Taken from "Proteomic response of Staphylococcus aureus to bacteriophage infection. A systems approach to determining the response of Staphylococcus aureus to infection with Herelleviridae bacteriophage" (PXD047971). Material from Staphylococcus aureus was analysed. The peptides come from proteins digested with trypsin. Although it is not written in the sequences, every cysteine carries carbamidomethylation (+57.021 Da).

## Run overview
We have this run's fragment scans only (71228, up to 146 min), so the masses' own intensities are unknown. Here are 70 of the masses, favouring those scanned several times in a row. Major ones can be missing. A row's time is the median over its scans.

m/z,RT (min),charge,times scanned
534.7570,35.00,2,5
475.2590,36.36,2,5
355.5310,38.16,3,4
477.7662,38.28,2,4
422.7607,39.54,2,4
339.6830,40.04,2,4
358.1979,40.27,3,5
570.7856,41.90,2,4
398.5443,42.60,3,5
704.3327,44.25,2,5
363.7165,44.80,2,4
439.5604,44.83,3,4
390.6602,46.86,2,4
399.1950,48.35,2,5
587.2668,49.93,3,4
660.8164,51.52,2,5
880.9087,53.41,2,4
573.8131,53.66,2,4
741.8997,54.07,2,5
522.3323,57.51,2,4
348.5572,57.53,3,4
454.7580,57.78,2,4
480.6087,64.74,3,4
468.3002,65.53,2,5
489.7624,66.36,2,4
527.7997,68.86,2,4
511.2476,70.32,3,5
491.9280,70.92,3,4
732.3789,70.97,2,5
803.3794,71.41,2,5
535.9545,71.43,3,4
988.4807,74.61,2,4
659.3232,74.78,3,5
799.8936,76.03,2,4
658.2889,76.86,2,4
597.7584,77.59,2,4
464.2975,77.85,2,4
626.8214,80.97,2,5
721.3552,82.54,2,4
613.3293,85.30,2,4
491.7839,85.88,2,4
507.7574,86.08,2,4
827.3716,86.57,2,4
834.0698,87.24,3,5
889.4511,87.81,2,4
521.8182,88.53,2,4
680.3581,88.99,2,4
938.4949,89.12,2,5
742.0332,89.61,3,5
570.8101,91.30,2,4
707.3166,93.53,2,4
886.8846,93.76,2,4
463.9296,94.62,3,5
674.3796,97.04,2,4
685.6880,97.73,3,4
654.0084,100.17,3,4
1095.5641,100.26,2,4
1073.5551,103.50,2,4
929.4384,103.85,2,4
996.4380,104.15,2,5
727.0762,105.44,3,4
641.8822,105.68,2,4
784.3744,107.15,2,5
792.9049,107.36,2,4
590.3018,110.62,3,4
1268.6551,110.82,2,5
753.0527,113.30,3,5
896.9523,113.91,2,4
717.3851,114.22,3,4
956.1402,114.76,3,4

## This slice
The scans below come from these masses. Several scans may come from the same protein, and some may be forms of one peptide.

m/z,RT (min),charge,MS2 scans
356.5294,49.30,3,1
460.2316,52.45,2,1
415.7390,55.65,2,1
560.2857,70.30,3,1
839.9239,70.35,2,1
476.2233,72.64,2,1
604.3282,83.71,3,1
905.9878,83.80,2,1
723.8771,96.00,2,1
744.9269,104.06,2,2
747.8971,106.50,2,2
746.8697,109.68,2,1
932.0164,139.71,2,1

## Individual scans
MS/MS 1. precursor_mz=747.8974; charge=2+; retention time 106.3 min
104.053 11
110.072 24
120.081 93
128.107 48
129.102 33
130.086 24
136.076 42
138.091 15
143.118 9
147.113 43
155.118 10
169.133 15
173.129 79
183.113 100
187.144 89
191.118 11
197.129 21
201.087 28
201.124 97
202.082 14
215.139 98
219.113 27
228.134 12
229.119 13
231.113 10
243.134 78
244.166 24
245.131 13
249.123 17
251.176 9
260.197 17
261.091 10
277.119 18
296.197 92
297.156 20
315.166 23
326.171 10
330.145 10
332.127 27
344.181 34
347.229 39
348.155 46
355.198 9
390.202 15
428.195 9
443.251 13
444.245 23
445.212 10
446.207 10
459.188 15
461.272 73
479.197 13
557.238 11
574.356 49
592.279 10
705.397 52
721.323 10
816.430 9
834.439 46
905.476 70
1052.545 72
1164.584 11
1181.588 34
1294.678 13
Annotated peaks:
104.05: immonium M
120.08: immonium F
129.10: y1-H2O
130.09: y1-NH3
147.11: y1
173.13: a2
183.11: b2-H2O
187.14: internal-TL-CO
191.12: internal-FA-CO
197.13: internal-TL-H2O
201.09: internal-AE
201.12: b2
202.08: internal-NS
215.14: internal-TL
219.11: internal-FA
228.13: internal-LN
243.13: internal-LE
245.13: internal-ML
249.12: internal-EF-CO
260.20: y2
261.09: internal-EM
277.12: internal-EF
296.20: b3-H2O
297.16: internal-LNS-H2O
315.17: internal-LNS
326.17: internal-TLE-H2O
330.15: internal-EFA-H2O
332.13: internal-AEM
344.18: internal-TLE
347.23: y3
348.16: internal-EFA
390.20: internal-LEF
443.25: b4
444.25: y4-NH3
445.21: internal-AEML
446.21: internal-MLNS
461.27: y4
479.20: internal-FAEM
574.36: y5
705.40: y6
816.43: y7-H2O
834.44: y7
905.48: y8
1052.55: y9
1181.59: y10
1294.68: y11
Leading candidate: VTLEFAEMLNSIK
ID confidence: 99%
From: Alkylhydroperoxidase (ACR79_08785, W8U3A1)

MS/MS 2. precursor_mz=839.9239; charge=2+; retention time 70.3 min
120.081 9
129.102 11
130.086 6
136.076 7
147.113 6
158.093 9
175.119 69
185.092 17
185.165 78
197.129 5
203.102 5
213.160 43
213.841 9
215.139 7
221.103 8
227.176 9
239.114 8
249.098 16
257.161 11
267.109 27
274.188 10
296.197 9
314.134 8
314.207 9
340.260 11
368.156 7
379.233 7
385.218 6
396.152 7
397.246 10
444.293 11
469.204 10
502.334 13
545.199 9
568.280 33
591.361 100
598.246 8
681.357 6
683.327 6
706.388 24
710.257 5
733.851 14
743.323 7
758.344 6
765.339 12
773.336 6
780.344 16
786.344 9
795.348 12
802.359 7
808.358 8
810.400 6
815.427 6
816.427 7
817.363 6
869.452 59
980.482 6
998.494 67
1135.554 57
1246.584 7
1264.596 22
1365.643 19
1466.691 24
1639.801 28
Annotated peaks:
120.08: immonium F
136.08: immonium Y
158.09: y1-NH3
175.12: y1
185.09: internal-TT-H2O
185.17: a2
197.13: internal-IT-H2O
203.10: internal-TT
213.16: b2
215.14: internal-IT
239.11: internal-EH-CO
249.10: internal-EH-H2O
257.16: y2-NH3
267.11: internal-EH
274.19: y2
296.20: b3-H2O
314.21: b3
368.16: internal-TEH
396.15: internal-EHE
397.25: b4-H2O
444.29: y4
469.20: internal-TTEH
545.20: internal-HEYD
568.28: y9^2+
591.36: y5
681.36: b6
683.33: y11^2+
706.39: y6
733.85: y12^2+
810.40: b7
869.45: y7
980.48: y8-H2O
998.49: y8
1135.55: y9
1246.58: y10-H2O
1264.60: y10
1365.64: y11
1466.69: y12
Leading candidate: VITTEHEYDFGIVR
ID confidence: 99%
From: 8-oxo-dGTP diphosphatase (mutT, A0AAU9GXB7)

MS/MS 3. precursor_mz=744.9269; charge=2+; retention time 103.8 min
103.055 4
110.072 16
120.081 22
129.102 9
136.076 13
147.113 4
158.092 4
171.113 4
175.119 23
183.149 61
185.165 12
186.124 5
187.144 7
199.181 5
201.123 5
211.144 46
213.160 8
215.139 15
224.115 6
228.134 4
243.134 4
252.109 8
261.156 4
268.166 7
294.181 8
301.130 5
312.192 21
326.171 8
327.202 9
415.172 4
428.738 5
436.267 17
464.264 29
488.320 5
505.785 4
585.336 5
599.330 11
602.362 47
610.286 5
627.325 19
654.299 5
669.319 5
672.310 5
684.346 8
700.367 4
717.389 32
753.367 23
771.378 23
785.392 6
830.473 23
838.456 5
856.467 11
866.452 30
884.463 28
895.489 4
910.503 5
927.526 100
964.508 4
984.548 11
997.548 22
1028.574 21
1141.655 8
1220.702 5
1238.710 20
Annotated peaks:
120.08: immonium F
129.10: y1-H2O
147.11: y1
185.17: a2
213.16: b2
261.16: y2
327.20: b3
610.29: y5
964.51: y9
Leading candidate: VINVVGAIIFSDNK
ID confidence: 90%
From: 8-oxo-dGTP diphosphatase (mutT, A0AAU9GXB7)
Probably co-isolated: VINHYGSLIPLTPLDNSLLR (3+), giving y1 175.12, b4 464.26, y4 488.32, y5 602.36, b5 627.33, b6 684.35, y6 717.39, b7 771.38, y7 830.47, b8 884.46, y8 927.53, b9 997.55, y9 1028.57, y10 1141.66, y11 1238.71

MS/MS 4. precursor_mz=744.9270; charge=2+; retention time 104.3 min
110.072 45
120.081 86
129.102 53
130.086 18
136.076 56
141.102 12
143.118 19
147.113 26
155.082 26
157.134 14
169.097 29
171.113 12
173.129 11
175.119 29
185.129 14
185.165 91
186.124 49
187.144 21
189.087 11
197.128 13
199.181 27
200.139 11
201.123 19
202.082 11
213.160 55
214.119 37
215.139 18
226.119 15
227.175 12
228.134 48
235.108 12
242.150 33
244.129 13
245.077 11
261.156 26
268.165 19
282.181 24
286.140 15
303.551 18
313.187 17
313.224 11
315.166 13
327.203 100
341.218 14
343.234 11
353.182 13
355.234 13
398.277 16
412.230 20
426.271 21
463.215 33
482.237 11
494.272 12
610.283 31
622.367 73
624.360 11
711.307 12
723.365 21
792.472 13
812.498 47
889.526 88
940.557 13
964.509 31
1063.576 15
Same precursor as scan 3. The peaks in common include scan 3's b2, b3, y1, y2, y5 and y9.
Annotated peaks:
120.08: immonium F
129.10: y1-H2O
130.09: y1-NH3
147.11: y1
185.17: a2
213.16: b2
228.13: internal-VGA
242.15: internal-GAI
244.13: y2-NH3
261.16: y2
313.19: internal-NVV
327.20: b3
341.22: internal-VGAI
355.23: internal-GAII
398.28: a4
426.27: b4
463.22: y4
610.28: y5
723.37: y6
964.51: y9
1063.58: y10
Leading candidate: VINVVGAIIFSDNK
ID confidence: 99%
From: 8-oxo-dGTP diphosphatase (mutT, A0AAU9GXB7)

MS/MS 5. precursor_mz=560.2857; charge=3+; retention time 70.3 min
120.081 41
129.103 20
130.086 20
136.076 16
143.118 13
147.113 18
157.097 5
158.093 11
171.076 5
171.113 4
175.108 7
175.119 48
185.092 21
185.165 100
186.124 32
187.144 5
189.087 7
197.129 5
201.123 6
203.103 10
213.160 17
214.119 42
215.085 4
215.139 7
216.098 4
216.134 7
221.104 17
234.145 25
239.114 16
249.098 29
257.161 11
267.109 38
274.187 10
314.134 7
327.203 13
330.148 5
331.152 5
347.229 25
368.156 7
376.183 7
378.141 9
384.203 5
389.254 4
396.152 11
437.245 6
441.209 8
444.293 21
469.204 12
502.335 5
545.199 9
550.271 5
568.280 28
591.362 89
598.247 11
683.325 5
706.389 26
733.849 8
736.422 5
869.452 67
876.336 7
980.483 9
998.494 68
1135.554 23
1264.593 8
Same neutral mass as scan 2, in a different charge state and at about the same time. The peaks in common include scan 2's y6, y7, y8, y9, y9^2+, y10, y11^2+ and y12^2+.
Annotated peaks:
120.08: immonium F
136.08: immonium Y
143.12: internal-GI-CO
158.09: y1-NH3
171.11: internal-GI
175.11: internal-TT-CO
175.12: y1
185.09: internal-TT-H2O
185.17: a2
187.14: internal-IT-CO
197.13: internal-IT-H2O
203.10: internal-TT
213.16: b2
215.14: internal-IT
239.11: internal-EH-CO
249.10: internal-EH-H2O
257.16: y2-NH3
267.11: internal-EH
274.19: y2
368.16: internal-TEH
378.14: internal-EHE-H2O
396.15: internal-EHE
444.29: y4
469.20: internal-TTEH
545.20: internal-HEYD
568.28: y9^2+
591.36: y5
683.33: y11^2+
706.39: y6
733.85: y12^2+
869.45: y7
980.48: y8-H2O
998.49: y8
1135.55: y9
1264.59: y10
Leading candidate: VITTEHEYDFGIVR
ID confidence: 99%
From: 8-oxo-dGTP diphosphatase (mutT, A0AAU9GXB7)

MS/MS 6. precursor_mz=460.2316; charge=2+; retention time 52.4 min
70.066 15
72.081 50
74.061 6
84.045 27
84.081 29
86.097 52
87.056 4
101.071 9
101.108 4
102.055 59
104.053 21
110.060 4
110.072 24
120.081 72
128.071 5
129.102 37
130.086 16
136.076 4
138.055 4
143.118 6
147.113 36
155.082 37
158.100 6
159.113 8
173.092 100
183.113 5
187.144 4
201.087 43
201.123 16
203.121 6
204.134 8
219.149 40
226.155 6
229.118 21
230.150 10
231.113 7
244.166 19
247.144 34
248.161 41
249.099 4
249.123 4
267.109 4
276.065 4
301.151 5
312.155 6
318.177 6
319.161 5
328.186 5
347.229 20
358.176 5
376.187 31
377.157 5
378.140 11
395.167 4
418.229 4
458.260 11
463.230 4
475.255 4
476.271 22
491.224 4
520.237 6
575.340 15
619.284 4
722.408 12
Annotated peaks:
72.08: immonium V
84.08: immonium K-NH3
86.10: immonium L/I
101.11: immonium K
129.10: y1-H2O
130.09: y1-NH3
147.11: y1
276.07: b2
301.15: y3-H2O
319.16: y3
418.23: y4
Leading candidate: CDLIVGDK
ID confidence: 40%
From: 8-oxo-dGTP diphosphatase (mutT, A0AAU9GXB7), if the peptide is right

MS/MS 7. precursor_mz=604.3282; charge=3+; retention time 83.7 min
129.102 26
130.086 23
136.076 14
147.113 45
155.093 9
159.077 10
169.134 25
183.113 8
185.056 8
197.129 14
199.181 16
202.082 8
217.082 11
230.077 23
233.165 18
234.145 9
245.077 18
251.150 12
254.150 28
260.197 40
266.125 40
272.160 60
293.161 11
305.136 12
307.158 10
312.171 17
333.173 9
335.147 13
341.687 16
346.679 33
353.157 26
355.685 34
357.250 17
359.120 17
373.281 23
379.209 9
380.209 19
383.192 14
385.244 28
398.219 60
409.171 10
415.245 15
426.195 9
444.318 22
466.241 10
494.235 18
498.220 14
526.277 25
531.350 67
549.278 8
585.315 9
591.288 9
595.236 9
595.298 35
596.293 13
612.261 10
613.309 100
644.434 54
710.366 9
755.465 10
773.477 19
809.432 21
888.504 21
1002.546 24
Annotated peaks:
129.10: y1-H2O
130.09: y1-NH3
147.11: y1
159.08: internal-SA
169.13: internal-PV-CO
197.13: internal-PV
202.08: internal-ND-CO
217.08: internal-DE-CO
230.08: internal-ND
233.17: a2
245.08: internal-DE
251.15: internal-IH
254.15: internal-LSA-H2O
260.20: y2
266.13: internal-HQ
272.16: internal-LSA
307.16: b5^2+
335.15: internal-HQS-H2O
346.68: b6-H2O^2+
353.16: internal-HQS
355.69: b6^2+
359.12: internal-NDE
373.28: y3
379.21: internal-IHQ
380.21: b3-H2O
385.24: internal-LSAL
398.22: b3
426.20: internal-PVND
444.32: y4
466.24: internal-IHQS
526.28: b4
531.35: y5
585.32: a5
595.30: b5-H2O
613.31: b5
644.43: y6
710.37: b6
755.47: y7-H2O
773.48: y7
809.43: b7
888.50: y8
1002.55: y9
Leading candidate: FIHQSPVNDELSALIK
ID confidence: 99%
From: Alkylhydroperoxidase (ACR79_08785, W8U3A1)

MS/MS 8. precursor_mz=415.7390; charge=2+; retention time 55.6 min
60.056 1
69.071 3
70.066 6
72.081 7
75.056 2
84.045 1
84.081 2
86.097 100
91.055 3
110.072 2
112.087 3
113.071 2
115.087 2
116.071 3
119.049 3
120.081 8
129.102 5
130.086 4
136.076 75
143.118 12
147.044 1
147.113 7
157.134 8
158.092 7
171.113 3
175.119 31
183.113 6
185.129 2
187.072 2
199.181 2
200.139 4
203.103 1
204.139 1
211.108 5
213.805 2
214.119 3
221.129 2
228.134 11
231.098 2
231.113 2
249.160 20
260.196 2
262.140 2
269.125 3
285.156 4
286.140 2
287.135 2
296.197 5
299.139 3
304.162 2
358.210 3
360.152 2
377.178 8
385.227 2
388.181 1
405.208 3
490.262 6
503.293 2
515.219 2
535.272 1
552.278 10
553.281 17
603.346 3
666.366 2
Annotated peaks:
86.10: immonium L/I
112.09: immonium R-NH3
158.09: y1-NH3
175.12: y1
200.14: a2
211.11: b2-NH3
228.13: b2
360.15: y3-NH3
377.18: y3
490.26: y4
603.35: y5
Leading candidate: LNIISDR
ID confidence: 95%
From: Alkylhydroperoxidase (ACR79_08785, W8U3A1)

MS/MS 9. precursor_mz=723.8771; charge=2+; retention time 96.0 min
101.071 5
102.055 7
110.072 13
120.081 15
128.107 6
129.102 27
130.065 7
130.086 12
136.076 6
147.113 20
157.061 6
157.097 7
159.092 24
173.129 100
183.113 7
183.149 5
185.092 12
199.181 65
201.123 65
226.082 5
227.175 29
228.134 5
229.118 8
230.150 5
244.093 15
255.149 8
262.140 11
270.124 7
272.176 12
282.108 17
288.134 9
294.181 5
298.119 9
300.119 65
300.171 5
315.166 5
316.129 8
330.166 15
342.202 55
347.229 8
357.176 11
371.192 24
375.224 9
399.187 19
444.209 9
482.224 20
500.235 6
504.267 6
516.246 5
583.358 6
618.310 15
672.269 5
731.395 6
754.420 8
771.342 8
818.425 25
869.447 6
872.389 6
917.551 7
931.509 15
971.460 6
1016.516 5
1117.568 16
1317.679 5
Annotated peaks:
102.06: immonium E
129.10: y1-H2O
130.09: y1-NH3
147.11: y1
159.09: immonium W
173.13: a2
183.11: b2-H2O
201.12: b2
262.14: y2
315.17: internal-SIN
330.17: b3
357.18: internal-INE
375.22: y3
444.21: internal-SINE
504.27: y4
516.25: b4
618.31: y5
731.40: y6
818.43: y7
931.51: y8
Leading candidate: SIEWLSINELDK
ID confidence: 99%
From: 8-oxo-dGTP diphosphatase (mutT, A0AAU9GXB7)
Probably co-isolated: IIDIPSDVTVTFDGNHVTVK (3+), giving b2 227.18, b3 342.20, y3 347.23, y5 583.36, y7 754.42, y8 869.45, y9 1016.52, y10 1117.57, y12 1317.68

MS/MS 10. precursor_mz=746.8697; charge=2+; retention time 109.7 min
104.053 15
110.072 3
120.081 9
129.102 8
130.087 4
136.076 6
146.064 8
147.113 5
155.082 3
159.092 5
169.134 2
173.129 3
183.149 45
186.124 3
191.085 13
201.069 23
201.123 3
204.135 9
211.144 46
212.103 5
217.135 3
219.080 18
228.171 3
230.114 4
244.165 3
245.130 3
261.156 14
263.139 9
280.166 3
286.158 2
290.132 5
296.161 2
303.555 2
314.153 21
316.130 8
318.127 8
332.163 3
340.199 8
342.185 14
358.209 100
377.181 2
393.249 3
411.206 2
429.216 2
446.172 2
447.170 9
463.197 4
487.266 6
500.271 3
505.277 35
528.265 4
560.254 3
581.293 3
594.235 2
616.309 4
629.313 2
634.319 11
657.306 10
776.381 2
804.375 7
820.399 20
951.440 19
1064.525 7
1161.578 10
Annotated peaks:
104.05: immonium M
120.08: immonium F
129.10: y1-H2O
130.09: y1-NH3
147.11: y1
155.08: internal-PG
159.09: immonium W
173.13: internal-SL-CO
183.15: internal-LP-CO
186.12: y2-H2O
191.09: a2
201.07: b2-H2O
201.12: internal-SL
204.14: y2
211.14: internal-LP
212.10: internal-PGG
217.14: internal-LM-CO
219.08: b2
245.13: internal-LM
261.16: y3
290.13: internal-MW-CO
314.15: b3-H2O
316.13: internal-WE
318.13: internal-MW
332.16: b3
340.20: y4-H2O
342.19: internal-PLM
358.21: y4
411.21: b4-H2O
429.22: b4
447.17: internal-MWE
463.20: internal-WEF
505.28: y5
528.27: internal-PLMW
560.25: internal-LMWE
581.29: y10^2+
594.24: internal-MWEF
616.31: y6-H2O
634.32: y6
657.31: internal-PLMWE
804.38: internal-PLMWEF
820.40: y7
951.44: y8
1064.53: y9
1161.58: y10
Leading candidate: MSLPLMWEFPGGK
ID confidence: 99%
From: 8-oxo-dGTP diphosphatase (mutT, A0AAU9GXB7)

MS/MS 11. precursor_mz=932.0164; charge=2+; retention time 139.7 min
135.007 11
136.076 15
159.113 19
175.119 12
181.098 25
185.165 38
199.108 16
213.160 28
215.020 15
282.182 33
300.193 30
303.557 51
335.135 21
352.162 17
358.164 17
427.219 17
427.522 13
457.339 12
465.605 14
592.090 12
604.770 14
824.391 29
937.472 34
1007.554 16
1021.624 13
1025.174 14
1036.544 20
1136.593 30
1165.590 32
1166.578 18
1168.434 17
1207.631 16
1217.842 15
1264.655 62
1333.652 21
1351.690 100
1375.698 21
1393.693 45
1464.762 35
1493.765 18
Annotated peaks: no ion series assigned
Leading candidate: no reliable match
Several fragments fit a peptide of similar m/z: GNPTVEVEVLTESGAFGR (2+), giving y1 175.12, y8 824.39, y9 937.47, y10 1036.54, y11 1165.59, y12 1264.66, y13 1393.69

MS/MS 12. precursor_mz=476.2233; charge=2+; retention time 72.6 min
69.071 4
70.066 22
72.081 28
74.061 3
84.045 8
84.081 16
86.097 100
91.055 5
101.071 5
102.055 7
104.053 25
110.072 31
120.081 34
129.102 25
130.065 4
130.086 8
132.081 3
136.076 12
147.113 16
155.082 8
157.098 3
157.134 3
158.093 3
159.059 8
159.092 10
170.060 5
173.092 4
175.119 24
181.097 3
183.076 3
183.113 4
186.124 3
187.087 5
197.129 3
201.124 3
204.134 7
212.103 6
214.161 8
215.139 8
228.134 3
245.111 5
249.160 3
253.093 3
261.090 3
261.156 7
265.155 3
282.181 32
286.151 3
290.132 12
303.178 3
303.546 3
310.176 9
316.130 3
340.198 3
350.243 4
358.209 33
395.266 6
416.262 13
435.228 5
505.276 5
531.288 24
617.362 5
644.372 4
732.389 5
Compared with scan 10, this peptide measures about 541.29 Da lighter. Shared peaks include that scan's y1, y2, y3, y4 and y5.
Annotated peaks:
70.07: immonium P
84.05: immonium E-H2O
84.08: immonium K-NH3
102.06: immonium E
104.05: immonium M
120.08: immonium F
129.10: y1-H2O
130.09: y1-NH3
147.11: y1
159.09: immonium W
186.12: y2-H2O
204.13: y2
212.10: internal-PGG
261.16: y3
290.13: a2
340.20: y4-H2O
358.21: y4
505.28: y5
Leading candidate: MWEFPGGK
ID confidence: 85%
From: 8-oxo-dGTP diphosphatase (mutT, A0AAU9GXB7)

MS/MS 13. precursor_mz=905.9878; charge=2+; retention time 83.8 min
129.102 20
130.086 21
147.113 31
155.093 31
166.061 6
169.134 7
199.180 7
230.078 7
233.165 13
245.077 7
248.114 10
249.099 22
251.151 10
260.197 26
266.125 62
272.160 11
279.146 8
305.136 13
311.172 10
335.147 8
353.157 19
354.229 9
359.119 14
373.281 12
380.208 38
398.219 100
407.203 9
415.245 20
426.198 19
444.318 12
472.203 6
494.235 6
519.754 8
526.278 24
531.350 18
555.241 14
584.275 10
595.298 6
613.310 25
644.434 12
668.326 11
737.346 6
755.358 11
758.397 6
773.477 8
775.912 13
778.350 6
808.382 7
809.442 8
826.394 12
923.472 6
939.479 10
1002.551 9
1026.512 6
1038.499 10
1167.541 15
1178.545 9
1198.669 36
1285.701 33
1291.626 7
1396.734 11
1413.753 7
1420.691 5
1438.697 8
The same neutral mass as scan 7, at another charge and at about the same time. The peaks in common include that scan's y1, y2, y3, y4, y5, y6, y7 and y9.
Annotated peaks:
129.10: y1-H2O
130.09: y1-NH3
147.11: y1
230.08: internal-ND
233.17: a2
245.08: internal-DE
251.15: internal-IH
260.20: y2
266.13: internal-HQ
272.16: internal-LSA
311.17: internal-PVN
335.15: internal-HQS-H2O
353.16: internal-HQS
359.12: internal-NDE
373.28: y3
380.21: b3-H2O
398.22: b3
426.20: internal-PVND
444.32: y4
472.20: internal-NDEL
519.75: b9^2+
526.28: b4
531.35: y5
555.24: internal-PVNDE
584.28: b10^2+
595.30: b5-H2O
613.31: b5
644.43: y6
668.33: internal-PVNDEL
773.48: y7
775.91: y14^2+
923.47: b8
1002.55: y9
1038.50: b9
1167.54: b10
1198.67: y11
1285.70: y12
1396.73: y13-NH3
1413.75: y13
1420.69: b13-H2O
1438.70: b13
Leading candidate: FIHQSPVNDELSALIK
ID confidence: 99%
From: Alkylhydroperoxidase (ACR79_08785, W8U3A1)

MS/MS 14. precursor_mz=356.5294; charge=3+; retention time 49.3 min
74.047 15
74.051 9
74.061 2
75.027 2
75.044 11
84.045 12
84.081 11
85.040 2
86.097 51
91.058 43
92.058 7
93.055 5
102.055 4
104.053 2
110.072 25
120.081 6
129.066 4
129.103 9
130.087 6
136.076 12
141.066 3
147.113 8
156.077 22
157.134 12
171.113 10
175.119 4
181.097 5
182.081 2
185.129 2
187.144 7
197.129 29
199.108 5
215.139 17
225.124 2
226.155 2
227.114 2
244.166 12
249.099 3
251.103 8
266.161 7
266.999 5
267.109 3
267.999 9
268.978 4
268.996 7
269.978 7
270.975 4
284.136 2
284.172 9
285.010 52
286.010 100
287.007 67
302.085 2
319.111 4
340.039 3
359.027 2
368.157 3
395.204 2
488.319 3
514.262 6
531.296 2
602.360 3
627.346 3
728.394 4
Annotated peaks:
74.06: y1^2+
84.05: immonium E-H2O
84.08: immonium K-NH3
86.10: immonium L/I
102.06: a1
110.07: immonium H
129.10: y1-H2O
130.09: y1-NH3
147.11: y1
215.14: a2
225.12: b2-H2O
266.16: y2-H2O
284.17: y2
395.20: y3-H2O
514.26: y4
627.35: y5
728.39: y6
Leading candidate: ELPTLTEHK
ID confidence: 80%
From: 8-oxo-dGTP diphosphatase (mutT, A0AAU9GXB7), if the peptide is right

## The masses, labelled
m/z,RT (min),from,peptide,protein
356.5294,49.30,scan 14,ELPTLTEHK (uncertain),"mutT, if the peptide is right"
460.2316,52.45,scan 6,CDLIVGDK (only a guess),"mutT, if the peptide is right"
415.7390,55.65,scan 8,LNIISDR,Alkylhydroperoxidase (W8U3A1)
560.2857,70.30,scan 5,VITTEHEYDFGIVR,mutT
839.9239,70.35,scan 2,VITTEHEYDFGIVR,mutT
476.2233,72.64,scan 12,MWEFPGGK,mutT
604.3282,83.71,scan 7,FIHQSPVNDELSALIK,Alkylhydroperoxidase (W8U3A1)
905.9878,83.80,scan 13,FIHQSPVNDELSALIK,Alkylhydroperoxidase (W8U3A1)
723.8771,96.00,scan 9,SIEWLSINELDK,mutT
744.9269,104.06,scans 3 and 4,VINVVGAIIFSDNK,mutT
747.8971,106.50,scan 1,VTLEFAEMLNSIK,Alkylhydroperoxidase (W8U3A1)
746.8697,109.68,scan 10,MSLPLMWEFPGGK,mutT
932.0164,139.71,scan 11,unlabelled,-

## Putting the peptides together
- Scans 1, 7, 8 and 13: 3 peptides of Alkylhydroperoxidase (ACR79_08785, W8U3A1). These scans cover residues 22-37, 85-97 and 133-139 of its 140 residues.
- Scans 2, 3, 4, 5, 9, 10 and 12: 5 peptides of 8-oxo-dGTP diphosphatase (mutT, A0AAU9GXB7). These scans cover residues 4-17, 27-39, 68-81 and 101-112 of its 130 residues. Scans 6 and 14 may belong here too.